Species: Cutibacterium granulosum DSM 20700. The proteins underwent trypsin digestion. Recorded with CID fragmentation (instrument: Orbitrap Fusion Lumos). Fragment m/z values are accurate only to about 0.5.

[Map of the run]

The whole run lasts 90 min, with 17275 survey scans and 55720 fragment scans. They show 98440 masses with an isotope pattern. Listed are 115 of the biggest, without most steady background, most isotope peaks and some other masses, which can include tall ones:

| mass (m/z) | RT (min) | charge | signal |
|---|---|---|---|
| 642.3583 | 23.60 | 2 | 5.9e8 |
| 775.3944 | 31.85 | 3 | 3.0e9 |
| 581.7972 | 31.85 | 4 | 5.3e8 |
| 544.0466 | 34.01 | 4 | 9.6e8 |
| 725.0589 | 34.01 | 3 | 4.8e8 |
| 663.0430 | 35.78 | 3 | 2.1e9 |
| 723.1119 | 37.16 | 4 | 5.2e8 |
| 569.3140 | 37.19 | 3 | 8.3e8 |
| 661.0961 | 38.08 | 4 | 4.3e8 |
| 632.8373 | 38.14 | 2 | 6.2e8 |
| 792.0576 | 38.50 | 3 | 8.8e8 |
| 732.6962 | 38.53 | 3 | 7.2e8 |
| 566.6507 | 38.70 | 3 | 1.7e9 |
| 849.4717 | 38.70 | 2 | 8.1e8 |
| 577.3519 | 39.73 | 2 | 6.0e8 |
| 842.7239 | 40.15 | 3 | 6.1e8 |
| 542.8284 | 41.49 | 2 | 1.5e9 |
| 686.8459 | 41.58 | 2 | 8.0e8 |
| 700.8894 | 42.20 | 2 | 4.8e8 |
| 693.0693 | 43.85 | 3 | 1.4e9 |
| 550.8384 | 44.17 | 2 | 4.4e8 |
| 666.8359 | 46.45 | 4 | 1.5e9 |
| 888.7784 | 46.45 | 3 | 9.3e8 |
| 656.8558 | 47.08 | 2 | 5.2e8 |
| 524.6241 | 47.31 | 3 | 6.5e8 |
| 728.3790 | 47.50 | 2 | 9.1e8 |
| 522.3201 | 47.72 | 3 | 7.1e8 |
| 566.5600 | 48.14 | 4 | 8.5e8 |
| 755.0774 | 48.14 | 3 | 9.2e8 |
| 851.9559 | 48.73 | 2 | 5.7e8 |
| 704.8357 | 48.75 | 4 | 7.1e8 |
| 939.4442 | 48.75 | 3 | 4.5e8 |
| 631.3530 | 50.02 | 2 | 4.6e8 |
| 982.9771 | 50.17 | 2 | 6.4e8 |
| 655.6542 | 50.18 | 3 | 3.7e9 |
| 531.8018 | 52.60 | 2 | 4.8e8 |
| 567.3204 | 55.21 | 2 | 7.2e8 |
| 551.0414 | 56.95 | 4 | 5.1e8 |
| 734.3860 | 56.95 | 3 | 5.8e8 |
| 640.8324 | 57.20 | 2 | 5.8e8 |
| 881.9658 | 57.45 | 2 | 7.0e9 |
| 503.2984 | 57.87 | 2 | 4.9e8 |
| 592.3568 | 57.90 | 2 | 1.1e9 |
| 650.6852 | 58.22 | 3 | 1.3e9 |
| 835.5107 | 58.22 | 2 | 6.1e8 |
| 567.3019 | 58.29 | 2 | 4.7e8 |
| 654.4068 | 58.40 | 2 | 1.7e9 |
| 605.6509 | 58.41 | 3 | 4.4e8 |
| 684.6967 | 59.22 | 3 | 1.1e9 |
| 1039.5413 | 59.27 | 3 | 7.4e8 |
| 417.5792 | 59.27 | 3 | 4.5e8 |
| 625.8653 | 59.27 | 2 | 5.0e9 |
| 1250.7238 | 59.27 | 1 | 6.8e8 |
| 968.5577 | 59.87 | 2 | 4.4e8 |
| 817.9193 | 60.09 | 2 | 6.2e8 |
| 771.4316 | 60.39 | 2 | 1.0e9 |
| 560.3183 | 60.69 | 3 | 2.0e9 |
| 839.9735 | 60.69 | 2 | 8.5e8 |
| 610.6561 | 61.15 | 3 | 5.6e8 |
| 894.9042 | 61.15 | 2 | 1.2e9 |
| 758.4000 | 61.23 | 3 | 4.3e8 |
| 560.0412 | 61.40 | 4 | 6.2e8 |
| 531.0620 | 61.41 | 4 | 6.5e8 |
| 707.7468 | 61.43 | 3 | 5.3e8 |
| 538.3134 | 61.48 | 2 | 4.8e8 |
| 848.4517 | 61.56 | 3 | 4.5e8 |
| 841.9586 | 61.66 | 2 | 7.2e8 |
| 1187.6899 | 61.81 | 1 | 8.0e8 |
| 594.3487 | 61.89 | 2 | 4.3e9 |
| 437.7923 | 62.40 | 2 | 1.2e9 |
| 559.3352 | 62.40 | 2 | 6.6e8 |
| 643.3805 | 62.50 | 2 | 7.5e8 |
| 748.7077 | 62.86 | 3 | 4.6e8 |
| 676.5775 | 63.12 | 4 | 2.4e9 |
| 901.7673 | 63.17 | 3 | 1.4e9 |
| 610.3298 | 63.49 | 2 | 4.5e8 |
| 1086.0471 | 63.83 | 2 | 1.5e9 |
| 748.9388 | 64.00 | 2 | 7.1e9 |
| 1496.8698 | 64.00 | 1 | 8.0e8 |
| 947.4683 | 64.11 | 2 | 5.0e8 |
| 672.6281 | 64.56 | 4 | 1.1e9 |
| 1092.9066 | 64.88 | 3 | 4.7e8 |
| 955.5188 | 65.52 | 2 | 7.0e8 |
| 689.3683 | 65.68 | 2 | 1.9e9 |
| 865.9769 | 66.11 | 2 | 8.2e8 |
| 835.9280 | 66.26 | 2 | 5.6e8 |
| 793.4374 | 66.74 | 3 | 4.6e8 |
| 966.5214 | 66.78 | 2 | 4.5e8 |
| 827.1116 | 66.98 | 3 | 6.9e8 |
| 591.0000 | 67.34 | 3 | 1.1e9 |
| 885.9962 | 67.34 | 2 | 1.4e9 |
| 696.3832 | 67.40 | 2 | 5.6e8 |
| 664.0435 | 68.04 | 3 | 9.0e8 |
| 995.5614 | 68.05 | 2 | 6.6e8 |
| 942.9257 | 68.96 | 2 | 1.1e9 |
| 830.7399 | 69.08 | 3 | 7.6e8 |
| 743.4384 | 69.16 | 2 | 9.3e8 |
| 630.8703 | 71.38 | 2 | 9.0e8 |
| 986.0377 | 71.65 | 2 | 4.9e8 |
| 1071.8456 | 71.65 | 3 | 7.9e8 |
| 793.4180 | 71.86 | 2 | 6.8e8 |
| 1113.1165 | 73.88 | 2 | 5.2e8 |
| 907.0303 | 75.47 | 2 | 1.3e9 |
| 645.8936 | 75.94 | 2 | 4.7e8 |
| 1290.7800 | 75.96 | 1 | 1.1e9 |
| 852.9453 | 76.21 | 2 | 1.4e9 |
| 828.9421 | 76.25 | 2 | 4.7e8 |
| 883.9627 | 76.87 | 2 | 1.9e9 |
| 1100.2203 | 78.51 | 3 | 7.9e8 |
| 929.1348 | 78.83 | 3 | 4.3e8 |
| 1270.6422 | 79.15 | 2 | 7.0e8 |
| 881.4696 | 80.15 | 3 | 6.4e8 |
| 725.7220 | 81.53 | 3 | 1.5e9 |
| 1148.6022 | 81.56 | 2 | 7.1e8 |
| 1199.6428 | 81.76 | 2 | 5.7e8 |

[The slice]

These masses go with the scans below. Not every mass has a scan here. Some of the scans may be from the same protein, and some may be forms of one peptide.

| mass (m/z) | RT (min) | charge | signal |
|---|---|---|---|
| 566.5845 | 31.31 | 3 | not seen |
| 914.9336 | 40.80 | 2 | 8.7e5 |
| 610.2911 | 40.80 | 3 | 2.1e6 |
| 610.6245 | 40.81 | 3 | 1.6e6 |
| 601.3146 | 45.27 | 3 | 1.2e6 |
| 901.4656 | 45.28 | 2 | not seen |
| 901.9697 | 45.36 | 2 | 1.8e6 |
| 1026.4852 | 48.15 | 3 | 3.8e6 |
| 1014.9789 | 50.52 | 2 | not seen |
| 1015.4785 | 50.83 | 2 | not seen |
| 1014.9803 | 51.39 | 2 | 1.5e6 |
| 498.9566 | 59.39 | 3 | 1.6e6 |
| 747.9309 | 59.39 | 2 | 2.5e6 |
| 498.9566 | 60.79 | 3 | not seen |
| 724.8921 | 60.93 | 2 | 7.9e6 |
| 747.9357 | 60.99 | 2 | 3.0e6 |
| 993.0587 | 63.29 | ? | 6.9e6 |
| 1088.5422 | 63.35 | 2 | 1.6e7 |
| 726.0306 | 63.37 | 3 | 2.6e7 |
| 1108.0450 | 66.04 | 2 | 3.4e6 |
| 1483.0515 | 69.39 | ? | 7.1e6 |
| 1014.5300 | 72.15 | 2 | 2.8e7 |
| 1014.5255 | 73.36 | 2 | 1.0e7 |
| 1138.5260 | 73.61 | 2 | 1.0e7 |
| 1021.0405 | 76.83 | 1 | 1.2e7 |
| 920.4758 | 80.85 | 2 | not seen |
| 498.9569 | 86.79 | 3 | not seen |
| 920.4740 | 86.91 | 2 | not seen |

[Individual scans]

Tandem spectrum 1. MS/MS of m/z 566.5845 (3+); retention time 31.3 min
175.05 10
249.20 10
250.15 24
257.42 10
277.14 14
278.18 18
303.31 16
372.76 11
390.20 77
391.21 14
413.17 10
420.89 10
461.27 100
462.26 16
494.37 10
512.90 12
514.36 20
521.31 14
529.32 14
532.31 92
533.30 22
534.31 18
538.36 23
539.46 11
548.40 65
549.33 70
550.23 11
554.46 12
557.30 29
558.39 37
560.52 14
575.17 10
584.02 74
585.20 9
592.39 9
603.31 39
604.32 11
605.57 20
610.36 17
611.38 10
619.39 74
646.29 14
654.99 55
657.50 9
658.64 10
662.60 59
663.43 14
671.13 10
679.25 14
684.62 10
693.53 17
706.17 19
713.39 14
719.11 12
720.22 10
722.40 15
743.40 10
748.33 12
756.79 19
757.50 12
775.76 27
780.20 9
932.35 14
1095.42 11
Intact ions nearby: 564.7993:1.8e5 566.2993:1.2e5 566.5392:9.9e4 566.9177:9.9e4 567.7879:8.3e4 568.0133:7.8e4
Assignments: {"y(1)": 175.05, "y(2)": 303.31, "y(3)": 390.20, "y(4)": 461.27, "y(5)": 532.31, "y(6)": 603.31, "b(8)": 932.35, "b(9)": 1095.42, "b(9)^2+": 548.40, "b(10)^2+": 584.02, "b(11)^2+": 619.39, "b(12)^2+": 654.99, "y(5)-H2O": 514.36, "b(11)-H2O^2+": 610.36, "y(3) isotope": 391.21, "y(4) isotope": 462.26, "y(5) isotope": 533.30, "y(6) isotope": 604.32}
Candidate: YGWHDSDAYAAASQR - 99%
Protein: Fe-S cluster assembly protein SufB (L860_05210, A0A9X5R1B2)

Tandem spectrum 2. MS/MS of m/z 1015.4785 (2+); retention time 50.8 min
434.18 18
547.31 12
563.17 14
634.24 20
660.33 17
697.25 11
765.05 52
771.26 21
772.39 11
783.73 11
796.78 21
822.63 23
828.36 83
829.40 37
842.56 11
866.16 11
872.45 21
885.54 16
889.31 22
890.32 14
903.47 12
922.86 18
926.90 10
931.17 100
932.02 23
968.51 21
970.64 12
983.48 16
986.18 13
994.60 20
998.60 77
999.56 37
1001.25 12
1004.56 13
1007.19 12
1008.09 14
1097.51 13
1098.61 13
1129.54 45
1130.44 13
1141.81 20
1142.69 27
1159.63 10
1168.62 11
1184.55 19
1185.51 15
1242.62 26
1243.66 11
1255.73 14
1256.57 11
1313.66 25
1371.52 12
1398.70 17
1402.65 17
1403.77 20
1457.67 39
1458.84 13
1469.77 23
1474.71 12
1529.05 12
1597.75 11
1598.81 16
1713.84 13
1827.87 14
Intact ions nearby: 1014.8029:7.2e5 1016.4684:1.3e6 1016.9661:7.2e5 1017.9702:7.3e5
Assignments: no ion series assigned
Candidate: no reliable match

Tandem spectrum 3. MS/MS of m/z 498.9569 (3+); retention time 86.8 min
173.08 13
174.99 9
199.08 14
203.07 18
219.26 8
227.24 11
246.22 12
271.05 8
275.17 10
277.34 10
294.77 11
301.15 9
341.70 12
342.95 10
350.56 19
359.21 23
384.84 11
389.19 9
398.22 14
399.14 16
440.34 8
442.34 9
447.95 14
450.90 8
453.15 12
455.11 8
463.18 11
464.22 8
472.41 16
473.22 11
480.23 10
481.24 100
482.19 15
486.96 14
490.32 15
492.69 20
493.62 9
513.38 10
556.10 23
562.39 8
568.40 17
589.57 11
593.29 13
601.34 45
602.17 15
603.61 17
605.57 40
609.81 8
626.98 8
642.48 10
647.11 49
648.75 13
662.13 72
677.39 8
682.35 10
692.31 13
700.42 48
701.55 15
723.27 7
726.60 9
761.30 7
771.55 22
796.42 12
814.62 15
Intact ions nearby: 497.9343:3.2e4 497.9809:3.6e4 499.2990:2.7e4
Assignments: {"y(2)": 246.22, "y(3)": 359.21, "y(4)": 472.41, "y(5)": 601.34, "y(6)": 700.42, "y(11)^2+": 603.61, "y(12)^2+": 647.11, "b(2)": 203.07, "b(7)^2+": 341.70, "b(9)^2+": 447.95, "b(8)^2+ or y(7)-H2O^2+": 398.22, "y(5) isotope": 602.17, "y(6) isotope": 701.55}
Candidate: SDSLHAAIVEIIVK - 99%
Protein: Fe-S cluster assembly protein SufB (L860_05210, A0A9X5R1B2)

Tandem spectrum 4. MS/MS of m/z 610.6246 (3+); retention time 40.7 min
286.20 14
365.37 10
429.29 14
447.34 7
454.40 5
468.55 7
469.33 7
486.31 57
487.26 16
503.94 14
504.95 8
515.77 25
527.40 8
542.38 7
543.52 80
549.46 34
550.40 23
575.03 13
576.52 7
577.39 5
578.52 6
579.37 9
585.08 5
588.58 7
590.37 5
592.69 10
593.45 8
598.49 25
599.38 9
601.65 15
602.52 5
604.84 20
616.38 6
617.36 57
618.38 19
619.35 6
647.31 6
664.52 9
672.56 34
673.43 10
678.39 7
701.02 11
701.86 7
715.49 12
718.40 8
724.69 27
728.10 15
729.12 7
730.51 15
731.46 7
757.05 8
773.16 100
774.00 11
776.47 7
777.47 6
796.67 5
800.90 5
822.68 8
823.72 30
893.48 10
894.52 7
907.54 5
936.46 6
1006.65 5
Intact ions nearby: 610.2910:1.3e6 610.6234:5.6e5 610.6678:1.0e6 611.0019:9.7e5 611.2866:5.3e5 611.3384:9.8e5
Assignments: {"y(4)": 429.29, "y(5)": 486.31, "y(6)": 617.36, "y(7)": 730.51, "y(8)": 893.48, "y(8)^2+": 447.34, "y(9)^2+": 527.40, "y(13)^2+": 757.05, "y(14)^2+": 822.68, "b(7)": 776.47, "b(8)": 936.46, "b(11)^2+": 672.56, "b(12)^2+": 701.02, "b(5)-H2O": 590.37, "y(5) isotope": 487.26, "y(6) isotope": 618.38, "y(7) isotope": 731.46, "y(8) isotope": 894.52}
Candidate: ANMKYPAC(+57.02)YLMGPNAK picked at isotope +1 - 99%
Protein: Fe-S cluster assembly protein SufB (L860_05210, A0A9X5R1B2)

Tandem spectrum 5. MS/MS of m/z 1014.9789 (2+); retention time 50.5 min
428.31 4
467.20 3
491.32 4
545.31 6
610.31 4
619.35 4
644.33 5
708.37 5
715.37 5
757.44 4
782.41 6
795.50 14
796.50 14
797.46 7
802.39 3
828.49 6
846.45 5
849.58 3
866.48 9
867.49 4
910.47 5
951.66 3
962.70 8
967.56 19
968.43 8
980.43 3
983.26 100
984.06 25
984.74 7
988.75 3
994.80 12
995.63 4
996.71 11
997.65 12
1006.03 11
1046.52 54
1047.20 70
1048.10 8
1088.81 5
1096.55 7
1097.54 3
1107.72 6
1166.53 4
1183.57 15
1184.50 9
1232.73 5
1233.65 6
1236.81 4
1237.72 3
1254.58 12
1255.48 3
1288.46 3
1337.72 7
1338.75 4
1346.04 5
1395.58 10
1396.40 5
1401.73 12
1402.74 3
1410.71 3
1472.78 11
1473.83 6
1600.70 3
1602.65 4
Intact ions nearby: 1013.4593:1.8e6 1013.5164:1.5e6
Assignments: {"y(5)": 491.32, "y(6)": 619.35, "y(7)": 782.41, "y(8)": 910.47, "y(9)": 967.56, "y(10)": 1096.55, "y(11)": 1183.57, "y(12)": 1254.58, "y(13)": 1401.73, "y(14)": 1472.78, "b(9)": 846.45, "b(14)": 1410.71, "y(11)-NH3": 1166.53, "b(7)-H2O": 610.31, "b(8)-H2O": 757.44, "b(9)-H2O": 828.49, "p-H2O^2+": 1006.03, "y(9) isotope": 968.43, "y(10) isotope": 1097.54, "y(11) isotope": 1184.50, "y(12) isotope": 1255.48, "y(13) isotope": 1402.74, "y(14) isotope": 1473.83}
Candidate: GEALSVAFASEGQYQDTGAK - 99%
Protein: Fe-S cluster assembly protein SufB (L860_05210, A0A9X5R1B2)

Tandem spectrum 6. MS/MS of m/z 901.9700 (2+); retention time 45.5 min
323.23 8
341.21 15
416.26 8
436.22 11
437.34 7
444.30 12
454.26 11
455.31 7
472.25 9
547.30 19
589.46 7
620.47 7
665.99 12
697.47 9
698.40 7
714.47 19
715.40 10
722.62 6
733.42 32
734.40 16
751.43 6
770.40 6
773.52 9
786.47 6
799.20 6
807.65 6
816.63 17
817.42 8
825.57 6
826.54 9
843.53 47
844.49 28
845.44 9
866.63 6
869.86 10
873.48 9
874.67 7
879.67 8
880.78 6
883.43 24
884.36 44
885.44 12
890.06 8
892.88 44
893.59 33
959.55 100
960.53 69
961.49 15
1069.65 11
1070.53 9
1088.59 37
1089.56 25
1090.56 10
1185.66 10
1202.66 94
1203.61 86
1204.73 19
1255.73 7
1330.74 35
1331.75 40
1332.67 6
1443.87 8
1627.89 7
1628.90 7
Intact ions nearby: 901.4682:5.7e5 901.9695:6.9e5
Assignments: {"y(3)": 416.26, "y(4)": 547.30, "y(5)": 733.42, "y(7)": 959.55, "y(8)": 1088.59, "y(9)": 1202.66, "y(10)": 1330.74, "y(10)^2+": 665.99, "y(11)": 1443.87, "y(11)^2+": 722.62, "y(13)^2+": 816.63, "b(5)": 472.25, "b(7)": 714.47, "b(8)": 843.53, "b(10)": 1069.65, "b(11)": 1255.73, "b(14)": 1627.89, "y(9)-NH3": 1185.66, "y(13)-H2O^2+": 807.65, "b(4)-H2O": 341.21, "b(5)-H2O": 454.26, "b(7)-NH3": 697.47, "b(8)-H2O": 825.57, "b(8)-NH3": 826.54, "a(5)": 444.30, "p-H2O^2+": 892.88, "y(5) isotope": 734.40, "y(7) isotope": 960.53, "y(8) isotope": 1089.56, "y(9) isotope": 1203.61, "b(14) isotope": 1628.90}
Candidate: GISTLKNEPEWMLQR picked at isotope +1 - 99%
Protein: Fe-S cluster assembly protein SufB (L860_05210, A0A9X5R1B2)

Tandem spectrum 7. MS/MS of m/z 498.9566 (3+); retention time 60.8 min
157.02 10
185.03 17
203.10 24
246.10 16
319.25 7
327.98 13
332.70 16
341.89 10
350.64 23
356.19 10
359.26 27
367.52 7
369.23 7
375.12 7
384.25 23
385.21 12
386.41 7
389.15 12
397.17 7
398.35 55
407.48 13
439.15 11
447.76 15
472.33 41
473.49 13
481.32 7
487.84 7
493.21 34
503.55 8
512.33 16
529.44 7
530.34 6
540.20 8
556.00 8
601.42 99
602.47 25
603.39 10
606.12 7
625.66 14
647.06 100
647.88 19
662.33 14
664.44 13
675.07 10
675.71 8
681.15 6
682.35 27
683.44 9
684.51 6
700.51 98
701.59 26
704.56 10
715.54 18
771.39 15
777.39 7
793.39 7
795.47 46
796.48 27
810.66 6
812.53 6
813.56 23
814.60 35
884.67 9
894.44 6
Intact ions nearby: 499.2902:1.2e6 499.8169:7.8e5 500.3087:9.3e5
Same precursor as scan 3, but 26 min earlier. Recurring here: that scan's b(7)^2+, b(9)^2+, y(2), y(3), y(4), y(5), y(6) and y(12)^2+.
Assignments: {"y(2)": 246.10, "y(3)": 359.26, "y(4)": 472.33, "y(5)": 601.42, "y(6)": 700.51, "y(7)": 813.56, "y(7)^2+": 407.48, "y(8)": 884.67, "y(12)^2+": 647.06, "y(13)^2+": 704.56, "b(2)": 203.10, "b(5)": 540.20, "b(7)": 682.35, "b(7)^2+": 341.89, "b(8)": 795.47, "b(8)^2+": 398.35, "b(9)": 894.44, "b(9)^2+": 447.76, "b(10)^2+": 512.33, "b(12)^2+": 625.66, "b(13)^2+": 675.07, "b(2)-H2O": 185.03, "b(7)-H2O^2+": 332.70, "b(8)-H2O": 777.39, "p-H2O^3+": 493.21, "y(4) isotope": 473.49, "y(5) isotope": 602.47, "y(6) isotope": 701.59, "b(8) isotope": 796.48}
Candidate: SDSLHAAIVEIIVK - 99%
Protein: Fe-S cluster assembly protein SufB (L860_05210, A0A9X5R1B2)

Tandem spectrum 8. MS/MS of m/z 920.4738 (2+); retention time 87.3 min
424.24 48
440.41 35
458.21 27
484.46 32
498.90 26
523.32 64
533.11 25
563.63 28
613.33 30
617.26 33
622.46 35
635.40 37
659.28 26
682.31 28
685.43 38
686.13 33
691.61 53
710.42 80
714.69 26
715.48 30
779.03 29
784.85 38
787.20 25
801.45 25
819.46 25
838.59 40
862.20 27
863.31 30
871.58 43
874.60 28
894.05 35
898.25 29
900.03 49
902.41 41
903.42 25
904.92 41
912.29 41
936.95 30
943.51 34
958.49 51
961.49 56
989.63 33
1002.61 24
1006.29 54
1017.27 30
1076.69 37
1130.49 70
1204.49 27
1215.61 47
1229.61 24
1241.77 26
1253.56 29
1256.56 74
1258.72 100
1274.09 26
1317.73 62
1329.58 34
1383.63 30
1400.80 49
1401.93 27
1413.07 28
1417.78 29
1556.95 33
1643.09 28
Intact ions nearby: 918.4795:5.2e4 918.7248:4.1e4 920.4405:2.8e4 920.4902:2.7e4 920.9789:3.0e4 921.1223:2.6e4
Assignments: {"y(3)": 424.24, "y(4)": 523.32, "y(5)": 622.46, "y(7)": 838.59, "y(8)^2+": 484.46, "y(9)": 1130.49, "y(10)": 1258.72, "y(11)": 1329.58, "y(12)": 1400.80, "y(14)": 1556.95, "y(14)^2+": 779.03, "b(5)": 440.41, "b(8)": 710.42, "b(10)": 1002.61, "b(13)": 1317.73, "y(10)-NH3": 1241.77, "y(12) isotope": 1401.93}
Candidate: LVAGVAAQYESEVVYNK - 90%
Protein: Fe-S cluster assembly protein SufB (L860_05210, A0A9X5R1B2)

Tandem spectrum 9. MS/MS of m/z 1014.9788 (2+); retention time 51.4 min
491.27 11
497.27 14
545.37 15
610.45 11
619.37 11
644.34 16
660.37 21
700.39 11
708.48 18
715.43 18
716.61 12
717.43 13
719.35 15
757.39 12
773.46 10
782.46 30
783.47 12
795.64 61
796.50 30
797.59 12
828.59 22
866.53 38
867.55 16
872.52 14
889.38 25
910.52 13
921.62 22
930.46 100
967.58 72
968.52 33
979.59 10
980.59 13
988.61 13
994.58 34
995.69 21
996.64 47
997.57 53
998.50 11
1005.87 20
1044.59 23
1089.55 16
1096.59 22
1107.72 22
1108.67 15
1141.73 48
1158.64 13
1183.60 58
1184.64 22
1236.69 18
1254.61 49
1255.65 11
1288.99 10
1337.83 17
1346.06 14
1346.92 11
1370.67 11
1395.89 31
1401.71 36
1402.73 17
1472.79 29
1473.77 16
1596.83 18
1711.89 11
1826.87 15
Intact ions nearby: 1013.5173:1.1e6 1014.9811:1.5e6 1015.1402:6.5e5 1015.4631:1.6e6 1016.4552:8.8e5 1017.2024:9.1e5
The same precursor as scan 5. Recurring here: scan 5's y(7), y(8), y(9), y(10), y(11), y(12), y(13) and y(14).
Assignments: {"y(5)": 491.27, "y(6)": 619.37, "y(7)": 782.46, "y(8)": 910.52, "y(9)": 967.58, "y(10)": 1096.59, "y(11)": 1183.60, "y(12)": 1254.61, "y(13)": 1401.71, "y(14)": 1472.79, "b(7)-H2O": 610.45, "b(8)-H2O": 757.39, "b(9)-H2O": 828.59, "b(11)-H2O": 1044.59, "p-H2O^2+": 1005.87, "y(7) isotope": 783.47, "y(9) isotope": 968.52, "y(11) isotope": 1184.64, "y(12) isotope": 1255.65, "y(13) isotope": 1402.73, "y(14) isotope": 1473.77}
Candidate: GEALSVAFASEGQYQDTGAK - 99%
Protein: Fe-S cluster assembly protein SufB (L860_05210, A0A9X5R1B2)

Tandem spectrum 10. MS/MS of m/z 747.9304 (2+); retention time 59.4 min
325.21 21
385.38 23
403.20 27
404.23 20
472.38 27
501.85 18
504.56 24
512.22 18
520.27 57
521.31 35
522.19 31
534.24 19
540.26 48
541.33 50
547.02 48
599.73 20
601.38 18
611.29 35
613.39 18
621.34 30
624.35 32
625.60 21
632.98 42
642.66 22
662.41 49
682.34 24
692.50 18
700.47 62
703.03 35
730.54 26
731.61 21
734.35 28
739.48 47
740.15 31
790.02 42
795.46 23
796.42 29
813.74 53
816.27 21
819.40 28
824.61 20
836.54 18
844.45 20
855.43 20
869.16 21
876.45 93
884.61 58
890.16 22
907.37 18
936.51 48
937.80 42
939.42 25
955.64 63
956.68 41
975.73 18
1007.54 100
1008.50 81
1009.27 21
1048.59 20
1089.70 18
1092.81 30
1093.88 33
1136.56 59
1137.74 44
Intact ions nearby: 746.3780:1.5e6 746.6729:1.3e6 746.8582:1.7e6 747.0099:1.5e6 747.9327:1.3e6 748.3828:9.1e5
The same neutral mass as scan 7, in a different charge state. The peaks in common include that scan's b(5), b(7), b(8), y(4), y(5), y(6), y(7) and y(8).
Assignments: {"y(4)": 472.38, "y(5)": 601.38, "y(6)": 700.47, "y(7)": 813.74, "y(8)": 884.61, "y(9)": 955.64, "y(10)": 1092.81, "y(10)^2+": 547.02, "b(4)": 403.20, "b(5)": 540.26, "b(6)": 611.29, "b(7)": 682.34, "b(8)": 795.46, "b(11)": 1136.56, "b(9)-H2O": 876.45, "a(5)": 512.22, "y(9) isotope": 956.68, "b(11) isotope": 1137.74}
Candidate: SDSLHAAIVEIIVK - 99%
Protein: Fe-S cluster assembly protein SufB (L860_05210, A0A9X5R1B2)

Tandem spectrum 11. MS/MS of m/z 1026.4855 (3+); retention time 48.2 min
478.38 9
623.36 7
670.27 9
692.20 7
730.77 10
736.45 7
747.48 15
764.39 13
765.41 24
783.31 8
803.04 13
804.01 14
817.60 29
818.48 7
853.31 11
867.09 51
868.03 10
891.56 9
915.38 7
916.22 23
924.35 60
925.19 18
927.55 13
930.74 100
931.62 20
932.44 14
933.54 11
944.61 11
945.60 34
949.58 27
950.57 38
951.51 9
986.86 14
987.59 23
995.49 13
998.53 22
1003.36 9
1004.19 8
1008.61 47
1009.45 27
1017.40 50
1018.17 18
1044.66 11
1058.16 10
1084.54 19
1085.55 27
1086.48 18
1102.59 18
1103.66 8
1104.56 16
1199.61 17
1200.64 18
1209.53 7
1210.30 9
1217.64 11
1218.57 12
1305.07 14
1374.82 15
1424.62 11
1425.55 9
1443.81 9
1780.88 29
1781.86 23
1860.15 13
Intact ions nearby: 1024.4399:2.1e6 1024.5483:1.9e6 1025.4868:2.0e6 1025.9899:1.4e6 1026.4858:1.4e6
Assignments: {"y(15)^2+": 803.04, "y(16)^2+": 853.31, "y(18)^2+": 930.74, "y(21)^2+": 1058.16, "y(24)^2+": 1209.53, "y(27)^2+": 1374.82, "y(28)^2+": 1424.62, "b(11)": 1104.56, "b(12)": 1217.64, "b(16)^2+": 765.41, "y(7)-NH3": 692.20, "b(12)-H2O": 1199.61, "y(24)-H2O^2+ or b(12)-NH3": 1200.64}
Candidate: TQVDNTTSDAALPGTGESQDEHIAALSGYK picked at isotope +1 - 90%
Protein: Fe-S cluster assembly protein SufB (L860_05210, A0A9X5R1B2)

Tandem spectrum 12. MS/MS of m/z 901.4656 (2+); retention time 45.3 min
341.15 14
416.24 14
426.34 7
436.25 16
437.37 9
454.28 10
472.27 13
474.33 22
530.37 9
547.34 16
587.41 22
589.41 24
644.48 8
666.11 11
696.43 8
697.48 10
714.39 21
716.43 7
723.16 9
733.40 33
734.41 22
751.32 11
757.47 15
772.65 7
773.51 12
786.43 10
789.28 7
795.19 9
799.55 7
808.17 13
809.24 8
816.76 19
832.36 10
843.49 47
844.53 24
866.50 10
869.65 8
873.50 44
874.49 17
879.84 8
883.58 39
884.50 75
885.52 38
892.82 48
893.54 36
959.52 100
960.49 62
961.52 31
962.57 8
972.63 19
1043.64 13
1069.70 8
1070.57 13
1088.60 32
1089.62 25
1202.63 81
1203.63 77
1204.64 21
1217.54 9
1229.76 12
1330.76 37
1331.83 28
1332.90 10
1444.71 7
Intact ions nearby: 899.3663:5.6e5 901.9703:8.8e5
Assignments: {"y(3)": 416.24, "y(4)": 547.34, "y(5)": 733.40, "y(7)": 959.52, "y(8)": 1088.60, "y(9)": 1202.63, "y(10)": 1330.76, "y(10)^2+": 666.11, "b(5)": 472.27, "b(7)": 714.39, "b(8)": 843.49, "b(10)": 1069.70, "y(4)-NH3": 530.37, "y(5)-NH3": 716.43, "y(8)-H2O": 1070.57, "b(4)-H2O": 341.15, "b(5)-H2O": 454.28, "b(7)-H2O": 696.43, "b(7)-NH3": 697.48, "p-H2O^2+": 892.82, "b(8) isotope": 844.53, "y(7) isotope": 960.49, "y(8) isotope": 1089.62, "y(9) isotope": 1203.63, "y(10) isotope": 1331.83}
Candidate: GISTLKNEPEWMLQR - 99%
Protein: Fe-S cluster assembly protein SufB (L860_05210, A0A9X5R1B2)

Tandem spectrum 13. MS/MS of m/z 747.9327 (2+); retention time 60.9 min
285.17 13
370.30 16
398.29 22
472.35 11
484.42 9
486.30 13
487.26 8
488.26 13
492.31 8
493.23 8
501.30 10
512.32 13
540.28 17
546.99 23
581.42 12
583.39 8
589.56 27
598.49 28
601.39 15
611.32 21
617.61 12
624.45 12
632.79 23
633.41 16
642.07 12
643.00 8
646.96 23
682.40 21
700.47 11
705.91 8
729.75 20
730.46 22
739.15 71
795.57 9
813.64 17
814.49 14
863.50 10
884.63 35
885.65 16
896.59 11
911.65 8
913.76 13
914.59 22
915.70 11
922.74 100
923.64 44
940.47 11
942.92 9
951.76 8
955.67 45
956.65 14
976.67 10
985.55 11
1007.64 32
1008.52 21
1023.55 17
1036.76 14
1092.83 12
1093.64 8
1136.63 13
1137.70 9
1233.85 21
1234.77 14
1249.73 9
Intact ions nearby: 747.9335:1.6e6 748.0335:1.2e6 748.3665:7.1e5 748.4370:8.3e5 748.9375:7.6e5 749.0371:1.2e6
Same neutral mass as scan 3, at another charge, but 26 min earlier. Shared peaks include that scan's y(4), y(5), y(6) and y(12)^2+.
Assignments: {"y(4)": 472.35, "y(5)": 601.39, "y(6)": 700.47, "y(7)": 813.64, "y(8)": 884.63, "y(9)": 955.67, "y(10)": 1092.83, "y(10)^2+": 546.99, "y(12)^2+": 646.96, "b(5)": 540.28, "b(6)": 611.32, "b(7)": 682.40, "b(10)": 1023.55, "b(11)": 1136.63, "b(12)": 1249.73, "a(5)": 512.32, "y(5)-H2O or a(6)": 583.39, "y(7)-H2O or b(8)": 795.57, "p-H2O^2+": 739.15, "y(8) isotope": 885.65, "y(9) isotope": 956.65, "y(10) isotope": 1093.64, "b(11) isotope": 1137.70}
Candidate: SDSLHAAIVEIIVK - 99%
Protein: Fe-S cluster assembly protein SufB (L860_05210, A0A9X5R1B2)

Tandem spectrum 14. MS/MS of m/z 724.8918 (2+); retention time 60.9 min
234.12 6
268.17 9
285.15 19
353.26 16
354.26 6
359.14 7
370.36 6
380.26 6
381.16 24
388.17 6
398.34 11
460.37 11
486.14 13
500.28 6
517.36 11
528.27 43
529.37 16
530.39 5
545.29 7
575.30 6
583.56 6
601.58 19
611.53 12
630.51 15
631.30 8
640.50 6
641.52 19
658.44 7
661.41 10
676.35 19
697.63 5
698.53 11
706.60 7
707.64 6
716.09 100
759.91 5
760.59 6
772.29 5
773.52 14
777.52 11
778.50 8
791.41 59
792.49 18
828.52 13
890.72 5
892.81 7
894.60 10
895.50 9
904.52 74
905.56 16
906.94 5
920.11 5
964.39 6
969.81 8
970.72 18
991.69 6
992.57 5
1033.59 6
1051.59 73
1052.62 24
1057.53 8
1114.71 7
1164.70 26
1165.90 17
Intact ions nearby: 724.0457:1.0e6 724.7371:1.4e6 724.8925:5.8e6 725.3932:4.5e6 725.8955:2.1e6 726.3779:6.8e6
Assignments: {"y(3)": 359.14, "y(4)": 460.37, "y(5)": 575.30, "y(6)": 676.35, "y(7)": 791.41, "y(8)": 904.52, "y(9)": 1051.59, "y(10)": 1164.70, "b(3)": 285.15, "b(4)": 398.34, "b(5)": 545.29, "b(7)": 773.52, "y(9)-H2O": 1033.59, "b(3)-NH3": 268.17, "b(4)-H2O": 380.26, "b(4)-NH3": 381.16, "b(5)-NH3": 528.27, "b(6)-H2O": 640.50, "a(4)": 370.36, "a(5)": 517.36, "p-H2O^2+": 716.09, "b(5)-NH3 isotope": 529.37, "y(7) isotope": 792.49, "y(8) isotope": 905.56, "y(9) isotope": 1052.62, "y(10) isotope": 1165.90}
Candidate: QGVIFLDTDTALR - 99%
Protein: Fe-S cluster assembly protein SufB (L860_05210, A0A9X5R1B2)

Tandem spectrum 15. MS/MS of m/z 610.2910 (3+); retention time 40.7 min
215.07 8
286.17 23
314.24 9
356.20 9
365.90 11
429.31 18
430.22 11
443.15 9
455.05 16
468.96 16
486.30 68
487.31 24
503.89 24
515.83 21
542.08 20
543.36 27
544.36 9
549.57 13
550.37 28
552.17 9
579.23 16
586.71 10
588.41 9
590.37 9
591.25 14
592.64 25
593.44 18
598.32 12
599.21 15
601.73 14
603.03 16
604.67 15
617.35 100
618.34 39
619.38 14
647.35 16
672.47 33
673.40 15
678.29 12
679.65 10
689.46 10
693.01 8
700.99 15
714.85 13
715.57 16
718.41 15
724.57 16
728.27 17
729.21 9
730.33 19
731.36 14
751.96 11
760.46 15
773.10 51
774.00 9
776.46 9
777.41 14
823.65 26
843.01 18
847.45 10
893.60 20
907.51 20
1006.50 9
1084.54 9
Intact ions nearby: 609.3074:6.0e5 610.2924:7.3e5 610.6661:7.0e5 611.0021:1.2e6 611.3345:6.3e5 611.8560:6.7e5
Assignments: {"y(4)": 429.31, "y(5)": 486.30, "y(6)": 617.35, "y(7)": 730.33, "y(7)^2+": 365.90, "y(12)^2+": 693.01, "b(7)": 776.46, "b(8)^2+": 468.96, "b(9)^2+": 550.37, "b(11)^2+": 672.47, "b(12)^2+": 700.99, "y(3)-H2O": 314.24, "b(5)-NH3": 591.25, "p-H2O^3+": 604.67, "y(5) isotope": 487.31, "y(6) isotope": 618.34}
Candidate: ANMKYPAC(+57.02)YLMGPNAK - 90%
Protein: Fe-S cluster assembly protein SufB (L860_05210, A0A9X5R1B2)

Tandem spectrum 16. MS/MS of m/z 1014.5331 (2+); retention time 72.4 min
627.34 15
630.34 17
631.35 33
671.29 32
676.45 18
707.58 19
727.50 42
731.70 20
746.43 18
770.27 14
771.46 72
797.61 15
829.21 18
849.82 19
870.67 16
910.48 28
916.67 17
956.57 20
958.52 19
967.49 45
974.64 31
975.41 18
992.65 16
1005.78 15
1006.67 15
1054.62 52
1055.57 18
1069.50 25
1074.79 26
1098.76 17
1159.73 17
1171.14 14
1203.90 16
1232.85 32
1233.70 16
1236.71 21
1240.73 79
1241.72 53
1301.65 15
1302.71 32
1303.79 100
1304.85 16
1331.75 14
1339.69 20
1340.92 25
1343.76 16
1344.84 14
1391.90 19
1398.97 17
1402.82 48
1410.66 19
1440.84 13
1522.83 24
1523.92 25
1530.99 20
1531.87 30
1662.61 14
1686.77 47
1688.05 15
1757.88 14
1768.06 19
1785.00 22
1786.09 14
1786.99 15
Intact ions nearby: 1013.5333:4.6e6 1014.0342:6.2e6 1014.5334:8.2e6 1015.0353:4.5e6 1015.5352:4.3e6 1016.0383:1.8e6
Assignments: {"y(8)": 910.48, "y(9)": 967.49, "y(10)": 1054.62, "y(11)": 1240.73, "y(12)": 1339.69, "y(13)": 1410.66, "b(9)": 974.64, "b(15)": 1522.83, "b(17)": 1785.00, "b(8)-NH3": 771.46, "b(9)-H2O": 956.57, "p-H2O^2+": 1005.78, "y(10) isotope": 1055.57, "y(11) isotope": 1241.72, "b(15) isotope": 1523.92, "b(17) isotope": 1786.09}
Candidate: FAALNTAVWSGGSFIYVPK - 90%
Protein: Fe-S cluster assembly protein SufB (L860_05210, A0A9X5R1B2)

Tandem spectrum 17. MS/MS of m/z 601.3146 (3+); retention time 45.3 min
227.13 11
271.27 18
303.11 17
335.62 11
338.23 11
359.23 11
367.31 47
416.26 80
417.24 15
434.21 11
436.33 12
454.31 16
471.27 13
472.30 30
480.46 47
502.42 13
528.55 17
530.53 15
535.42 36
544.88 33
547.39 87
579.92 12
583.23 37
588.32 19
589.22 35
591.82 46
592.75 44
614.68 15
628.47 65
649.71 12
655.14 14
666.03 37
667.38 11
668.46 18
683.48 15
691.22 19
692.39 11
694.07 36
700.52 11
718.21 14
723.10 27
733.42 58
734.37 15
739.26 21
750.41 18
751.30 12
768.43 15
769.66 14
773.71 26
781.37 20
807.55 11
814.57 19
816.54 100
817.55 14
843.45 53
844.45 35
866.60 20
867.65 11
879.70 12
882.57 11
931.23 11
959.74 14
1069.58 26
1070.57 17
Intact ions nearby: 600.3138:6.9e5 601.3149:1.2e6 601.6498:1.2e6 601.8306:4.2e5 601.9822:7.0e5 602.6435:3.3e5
The same neutral mass as scan 12, at another charge and at about the same time. The peaks in common include scan 12's b(5), b(8), b(10), y(3), y(4), y(5) and y(10)^2+.
Assignments: {"y(2)": 303.11, "y(3)": 416.26, "y(4)": 547.39, "y(5)": 733.42, "y(5)^2+": 367.31, "y(7)^2+": 480.46, "y(8)^2+": 544.88, "y(10)^2+": 666.03, "y(13)^2+": 816.54, "b(4)": 359.23, "b(5)": 472.30, "b(8)": 843.45, "b(10)": 1069.58, "b(10)^2+": 535.42, "b(11)^2+": 628.47, "b(12)^2+": 694.07, "b(13)^2+": 750.41, "b(14)^2+": 814.57, "b(5)-H2O": 454.31, "y(3) isotope": 417.24, "y(5) isotope": 734.37, "b(8) isotope": 844.45, "b(10) isotope": 1070.57}
Candidate: GISTLKNEPEWMLQR - 99%
Protein: Fe-S cluster assembly protein SufB (L860_05210, A0A9X5R1B2)

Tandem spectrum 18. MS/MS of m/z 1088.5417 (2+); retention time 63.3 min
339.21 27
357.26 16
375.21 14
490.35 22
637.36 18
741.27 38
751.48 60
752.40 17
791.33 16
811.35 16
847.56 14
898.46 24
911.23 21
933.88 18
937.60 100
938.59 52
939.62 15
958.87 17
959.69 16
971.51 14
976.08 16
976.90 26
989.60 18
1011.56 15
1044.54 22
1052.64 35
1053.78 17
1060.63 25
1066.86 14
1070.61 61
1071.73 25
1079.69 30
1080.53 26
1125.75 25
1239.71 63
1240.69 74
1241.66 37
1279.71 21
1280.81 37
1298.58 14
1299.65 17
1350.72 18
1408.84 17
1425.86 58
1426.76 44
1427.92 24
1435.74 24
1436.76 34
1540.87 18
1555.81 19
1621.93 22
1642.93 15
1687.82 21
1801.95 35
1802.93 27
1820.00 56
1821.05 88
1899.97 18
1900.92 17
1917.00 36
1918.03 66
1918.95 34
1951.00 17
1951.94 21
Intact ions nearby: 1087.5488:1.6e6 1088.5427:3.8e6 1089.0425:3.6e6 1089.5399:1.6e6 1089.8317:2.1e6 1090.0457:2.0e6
Assignments: {"y(3)": 375.21, "y(4)": 490.35, "y(5)": 637.36, "y(6)": 751.48, "y(8)": 937.60, "y(9)": 1052.64, "y(11)": 1279.71, "y(13)": 1435.74, "y(14)": 1621.93, "y(16)": 1820.00, "y(17)": 1951.00, "y(17)^2+": 976.08, "b(3)": 357.26, "b(9)": 1011.56, "b(11)": 1239.71, "b(13)": 1425.86, "b(16)": 1801.95, "b(17)": 1917.00, "b(3)-H2O": 339.21, "b(13)-NH3": 1408.84, "b(17)-NH3": 1899.97, "p-H2O^2+": 1079.69, "y(6) isotope": 752.40, "y(8) isotope": 938.59, "y(9) isotope": 1053.78, "b(13) isotope": 1426.76, "b(17)-NH3 isotope": 1900.92, "y(17) isotope": 1951.94}
Candidate: KPMPTWGVNLDSVNFDDIK - 99%
Protein: Fe-S cluster assembly protein SufB (L860_05210, A0A9X5R1B2)

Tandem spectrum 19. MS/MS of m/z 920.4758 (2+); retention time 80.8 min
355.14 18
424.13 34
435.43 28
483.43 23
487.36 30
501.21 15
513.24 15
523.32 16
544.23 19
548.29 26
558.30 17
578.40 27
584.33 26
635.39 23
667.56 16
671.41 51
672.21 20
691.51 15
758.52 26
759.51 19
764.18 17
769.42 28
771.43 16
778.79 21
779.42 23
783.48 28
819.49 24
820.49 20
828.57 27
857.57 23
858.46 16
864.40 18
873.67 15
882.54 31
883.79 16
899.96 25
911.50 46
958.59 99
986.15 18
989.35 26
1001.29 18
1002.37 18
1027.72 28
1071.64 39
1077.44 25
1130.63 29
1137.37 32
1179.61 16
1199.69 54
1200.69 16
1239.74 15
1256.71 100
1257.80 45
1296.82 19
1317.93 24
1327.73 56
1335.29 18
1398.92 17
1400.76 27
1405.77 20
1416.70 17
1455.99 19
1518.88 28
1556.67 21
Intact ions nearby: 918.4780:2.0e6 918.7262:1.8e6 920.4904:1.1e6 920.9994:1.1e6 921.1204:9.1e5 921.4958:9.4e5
Same precursor as scan 8, but 7 min earlier. Shared peaks include that scan's b(13), y(3), y(4), y(9), y(12) and y(14).
Assignments: {"y(3)": 424.13, "y(4)": 523.32, "y(9)": 1130.63, "y(12)": 1400.76, "y(14)": 1556.67, "b(9)": 873.67, "b(13)": 1317.93, "b(14)": 1416.70, "b(11)-H2O": 1071.64, "b(14)-H2O": 1398.92, "a(6)": 483.43, "p-H2O^2+": 911.50}
Candidate: LVAGVAAQYESEVVYNK - 98%
Protein: Fe-S cluster assembly protein SufB (L860_05210, A0A9X5R1B2)

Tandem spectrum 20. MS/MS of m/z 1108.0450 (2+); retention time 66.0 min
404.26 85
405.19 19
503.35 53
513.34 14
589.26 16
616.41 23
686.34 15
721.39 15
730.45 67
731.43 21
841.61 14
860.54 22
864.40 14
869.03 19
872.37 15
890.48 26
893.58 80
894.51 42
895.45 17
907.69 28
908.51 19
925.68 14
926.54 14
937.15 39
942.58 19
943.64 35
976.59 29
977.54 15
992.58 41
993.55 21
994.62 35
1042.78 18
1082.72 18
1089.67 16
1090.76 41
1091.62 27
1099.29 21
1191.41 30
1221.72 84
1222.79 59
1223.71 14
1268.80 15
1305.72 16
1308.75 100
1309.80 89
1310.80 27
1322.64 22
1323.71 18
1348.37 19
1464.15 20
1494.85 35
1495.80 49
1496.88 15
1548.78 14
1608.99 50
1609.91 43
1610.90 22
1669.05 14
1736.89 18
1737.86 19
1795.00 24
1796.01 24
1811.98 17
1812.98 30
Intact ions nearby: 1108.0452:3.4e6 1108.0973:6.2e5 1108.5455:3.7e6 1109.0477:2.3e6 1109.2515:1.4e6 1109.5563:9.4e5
Assignments: {"y(3)": 404.26, "y(4)": 503.35, "y(5)": 616.41, "y(6)": 730.45, "y(7)": 893.58, "y(8)": 992.58, "y(10)": 1221.72, "y(11)": 1308.75, "y(12)": 1494.85, "y(13)": 1608.99, "y(14)": 1736.89, "y(14)^2+": 869.03, "y(15)^2+": 925.68, "b(6)": 721.39, "b(7)": 907.69, "b(8)": 994.62, "b(11)": 1322.64, "b(15)": 1811.98, "y(9)-H2O": 1089.67, "b(5)-H2O": 589.26, "b(7)-NH3": 890.48, "b(8)-H2O": 976.59, "b(11)-NH3": 1305.72, "b(15)-NH3": 1795.00, "p-H2O^2+": 1099.29, "y(3) isotope": 405.19, "y(6) isotope": 731.43, "y(7) isotope": 894.51, "b(7) isotope": 908.51, "y(8) isotope": 993.55, "y(10) isotope": 1222.79, "y(11) isotope": 1309.80, "b(11) isotope": 1323.71, "y(13) isotope": 1609.91, "y(14) isotope": 1737.86, "b(15)-NH3 isotope": 1796.01}
Candidate: YTTIQNWSNN(+0.98)VYNLVTQR - 60%; else YTTIQNWSN(+0.98)NVYNLVTQR - 35%
The peaks do not settle the modification site.
Protein: Fe-S cluster assembly protein SufB (L860_05210, A0A9X5R1B2)

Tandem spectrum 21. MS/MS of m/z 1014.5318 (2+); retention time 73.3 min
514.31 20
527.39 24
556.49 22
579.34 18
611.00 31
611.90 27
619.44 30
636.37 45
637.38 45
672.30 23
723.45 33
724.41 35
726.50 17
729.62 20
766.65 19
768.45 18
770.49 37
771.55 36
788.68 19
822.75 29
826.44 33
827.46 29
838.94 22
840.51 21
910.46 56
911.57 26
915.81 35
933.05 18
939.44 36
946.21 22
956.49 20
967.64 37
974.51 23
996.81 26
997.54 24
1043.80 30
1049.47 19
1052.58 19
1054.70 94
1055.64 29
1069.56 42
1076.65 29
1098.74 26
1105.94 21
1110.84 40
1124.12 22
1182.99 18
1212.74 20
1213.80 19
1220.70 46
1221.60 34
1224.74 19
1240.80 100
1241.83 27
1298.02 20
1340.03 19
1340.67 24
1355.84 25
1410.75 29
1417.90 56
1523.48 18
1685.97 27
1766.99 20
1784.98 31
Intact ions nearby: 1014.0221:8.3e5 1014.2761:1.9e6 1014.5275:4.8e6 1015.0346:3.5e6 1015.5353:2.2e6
The same precursor as scan 16. Shared peaks include that scan's b(9), b(17), y(8), y(9), y(10), y(11) and y(13).
Assignments: {"y(5)": 619.44, "y(6)": 766.65, "y(8)": 910.46, "y(9)": 967.64, "y(10)": 1054.70, "y(11)": 1240.80, "y(13)": 1410.75, "b(8)": 788.68, "b(9)": 974.51, "b(16)": 1685.97, "b(17)": 1784.98, "b(7)-NH3": 672.30, "b(8)-H2O": 770.49, "b(9)-H2O": 956.49, "b(17)-H2O": 1766.99, "y(8) isotope": 911.57, "y(10) isotope": 1055.64, "y(11) isotope": 1241.83}
Candidate: FAALNTAVWSGGSFIYVPK - 99%
Protein: Fe-S cluster assembly protein SufB (L860_05210, A0A9X5R1B2)

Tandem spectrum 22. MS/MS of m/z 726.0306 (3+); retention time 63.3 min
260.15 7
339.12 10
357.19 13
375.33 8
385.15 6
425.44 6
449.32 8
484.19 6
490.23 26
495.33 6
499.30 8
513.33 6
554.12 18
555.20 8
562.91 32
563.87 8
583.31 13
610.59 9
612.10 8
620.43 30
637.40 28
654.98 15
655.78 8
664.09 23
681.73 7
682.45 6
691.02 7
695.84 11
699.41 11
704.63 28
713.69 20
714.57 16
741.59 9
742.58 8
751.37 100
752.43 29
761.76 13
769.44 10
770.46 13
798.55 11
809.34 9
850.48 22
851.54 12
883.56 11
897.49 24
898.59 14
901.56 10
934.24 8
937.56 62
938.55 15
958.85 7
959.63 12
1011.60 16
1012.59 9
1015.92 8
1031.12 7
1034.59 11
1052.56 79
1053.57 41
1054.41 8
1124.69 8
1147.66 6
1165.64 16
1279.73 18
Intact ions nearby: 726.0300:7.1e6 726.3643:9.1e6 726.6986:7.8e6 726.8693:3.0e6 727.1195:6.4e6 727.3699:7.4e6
Same neutral mass as scan 18, at another charge and at about the same time. Shared peaks include that scan's b(9), y(3), y(4), y(5), y(6), y(8), y(9) and y(11).
Assignments: {"y(2)": 260.15, "y(3)": 375.33, "y(4)": 490.23, "y(5)": 637.40, "y(6)": 751.37, "y(7)": 850.48, "y(8)": 937.56, "y(9)": 1052.56, "y(10)": 1165.64, "y(10)^2+": 583.31, "y(11)": 1279.73, "b(3)": 357.19, "b(7)": 798.55, "b(8)": 897.49, "b(8)^2+": 449.32, "b(9)": 1011.60, "b(10)": 1124.69, "b(10)^2+": 562.91, "b(12)^2+": 664.09, "b(13)^2+": 713.69, "y(10)-H2O": 1147.66, "b(12)-H2O^2+": 654.98, "b(13)-H2O^2+": 704.63, "b(11)^2+ or y(5)-NH3": 620.43, "b(14)^2+ or a(7)": 770.46, "b(16)^2+ or y(16)-H2O^2+": 901.56, "y(6) isotope": 752.43, "y(7) isotope": 851.54, "b(8) isotope": 898.59, "y(8) isotope": 938.55, "b(9) isotope": 1012.59, "y(9) isotope": 1053.57}
Candidate: KPMPTWGVNLDSVNFDDIK - 99%
Protein: Fe-S cluster assembly protein SufB (L860_05210, A0A9X5R1B2)

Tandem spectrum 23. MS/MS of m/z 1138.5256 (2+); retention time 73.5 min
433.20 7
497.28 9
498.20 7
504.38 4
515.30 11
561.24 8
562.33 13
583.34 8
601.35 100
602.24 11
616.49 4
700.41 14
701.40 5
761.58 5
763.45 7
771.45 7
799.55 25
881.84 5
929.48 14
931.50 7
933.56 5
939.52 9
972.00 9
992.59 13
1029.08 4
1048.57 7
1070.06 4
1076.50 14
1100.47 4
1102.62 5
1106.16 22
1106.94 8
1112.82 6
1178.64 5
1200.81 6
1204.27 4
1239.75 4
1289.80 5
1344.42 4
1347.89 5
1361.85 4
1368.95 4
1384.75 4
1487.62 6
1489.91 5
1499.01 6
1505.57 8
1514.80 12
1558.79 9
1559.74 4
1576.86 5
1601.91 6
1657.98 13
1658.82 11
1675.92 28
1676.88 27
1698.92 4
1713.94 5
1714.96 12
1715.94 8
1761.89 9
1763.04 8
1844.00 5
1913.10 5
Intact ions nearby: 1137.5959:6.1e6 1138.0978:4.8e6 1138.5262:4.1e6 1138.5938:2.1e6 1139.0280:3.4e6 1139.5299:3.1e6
Assignments: {"y(4)": 433.20, "y(5)": 504.38, "y(6)": 601.35, "y(7)": 700.41, "y(8)": 771.45, "y(10)": 929.48, "y(11)": 1076.50, "y(12)": 1239.75, "y(18)^2+": 992.59, "b(12)": 1505.57, "b(13)": 1576.86, "b(14)": 1675.92, "b(16)": 1844.00, "y(6)-H2O": 583.34, "b(12)-H2O": 1487.62, "b(13)-H2O": 1558.79, "y(6) isotope": 602.24, "y(7) isotope": 701.40, "b(14) isotope": 1676.88}
Candidate: EYPELFEEYFGTAVPAGDNK - 99%
Protein: Fe-S cluster assembly protein SufB (L860_05210, A0A9X5R1B2)

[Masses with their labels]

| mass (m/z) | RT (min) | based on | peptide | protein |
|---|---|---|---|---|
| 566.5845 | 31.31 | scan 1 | YGWHDSDAYAAASQR | Fe-S cluster assembly protein SufB (A0A9X5R1B2) |
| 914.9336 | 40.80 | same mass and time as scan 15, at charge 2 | ANMKYPAC(+57.02)YLMGPNAK | Fe-S cluster assembly protein SufB (A0A9X5R1B2) |
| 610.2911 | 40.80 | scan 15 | ANMKYPAC(+57.02)YLMGPNAK | Fe-S cluster assembly protein SufB (A0A9X5R1B2) |
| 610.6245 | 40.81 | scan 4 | ANMKYPAC(+57.02)YLMGPNAK picked at isotope +1 | Fe-S cluster assembly protein SufB (A0A9X5R1B2) |
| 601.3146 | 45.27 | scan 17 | GISTLKNEPEWMLQR | Fe-S cluster assembly protein SufB (A0A9X5R1B2) |
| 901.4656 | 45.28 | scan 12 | GISTLKNEPEWMLQR | Fe-S cluster assembly protein SufB (A0A9X5R1B2) |
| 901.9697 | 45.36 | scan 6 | GISTLKNEPEWMLQR picked at isotope +1 | Fe-S cluster assembly protein SufB (A0A9X5R1B2) |
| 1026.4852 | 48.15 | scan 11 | TQVDNTTSDAALPGTGESQDEHIAALSGYK picked at isotope +1 | Fe-S cluster assembly protein SufB (A0A9X5R1B2) |
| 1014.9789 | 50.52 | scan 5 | GEALSVAFASEGQYQDTGAK | Fe-S cluster assembly protein SufB (A0A9X5R1B2) |
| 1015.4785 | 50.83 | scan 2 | unlabelled | - |
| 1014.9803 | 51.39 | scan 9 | GEALSVAFASEGQYQDTGAK | Fe-S cluster assembly protein SufB (A0A9X5R1B2) |
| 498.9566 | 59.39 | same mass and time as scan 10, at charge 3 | SDSLHAAIVEIIVK | Fe-S cluster assembly protein SufB (A0A9X5R1B2) |
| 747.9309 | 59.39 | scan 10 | SDSLHAAIVEIIVK | Fe-S cluster assembly protein SufB (A0A9X5R1B2) |
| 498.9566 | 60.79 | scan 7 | SDSLHAAIVEIIVK | Fe-S cluster assembly protein SufB (A0A9X5R1B2) |
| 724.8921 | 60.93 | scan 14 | QGVIFLDTDTALR | Fe-S cluster assembly protein SufB (A0A9X5R1B2) |
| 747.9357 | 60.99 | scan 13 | SDSLHAAIVEIIVK | Fe-S cluster assembly protein SufB (A0A9X5R1B2) |
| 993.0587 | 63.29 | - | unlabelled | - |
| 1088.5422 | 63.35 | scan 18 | KPMPTWGVNLDSVNFDDIK | Fe-S cluster assembly protein SufB (A0A9X5R1B2) |
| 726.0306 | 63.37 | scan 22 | KPMPTWGVNLDSVNFDDIK | Fe-S cluster assembly protein SufB (A0A9X5R1B2) |
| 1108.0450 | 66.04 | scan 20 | YTTIQNWSNN(+0.98)VYNLVTQR (site uncertain) | Fe-S cluster assembly protein SufB (A0A9X5R1B2) |
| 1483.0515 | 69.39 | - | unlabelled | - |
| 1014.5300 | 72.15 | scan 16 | FAALNTAVWSGGSFIYVPK | Fe-S cluster assembly protein SufB (A0A9X5R1B2) |
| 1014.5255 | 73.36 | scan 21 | FAALNTAVWSGGSFIYVPK | Fe-S cluster assembly protein SufB (A0A9X5R1B2) |
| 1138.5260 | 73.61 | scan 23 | EYPELFEEYFGTAVPAGDNK | Fe-S cluster assembly protein SufB (A0A9X5R1B2) |
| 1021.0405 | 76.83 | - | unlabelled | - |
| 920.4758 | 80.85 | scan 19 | LVAGVAAQYESEVVYNK | Fe-S cluster assembly protein SufB (A0A9X5R1B2) |
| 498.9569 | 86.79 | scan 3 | SDSLHAAIVEIIVK | Fe-S cluster assembly protein SufB (A0A9X5R1B2) |
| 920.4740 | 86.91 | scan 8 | LVAGVAAQYESEVVYNK | Fe-S cluster assembly protein SufB (A0A9X5R1B2) |

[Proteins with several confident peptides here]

- Scans 1, 3, 4, 5, 6, 7, 8, 9, 10, 11, 12, 13, 14, 15, 16, 17, 18, 19, 20, 21, 22 and 23: 12 peptides of Fe-S cluster assembly protein SufB (L860_05210, A0A9X5R1B2). These scans cover residues 2-46, 55-69, 80-98, 135-151, 159-210, 258-271, 278-295 and 315-350 of its 485 residues.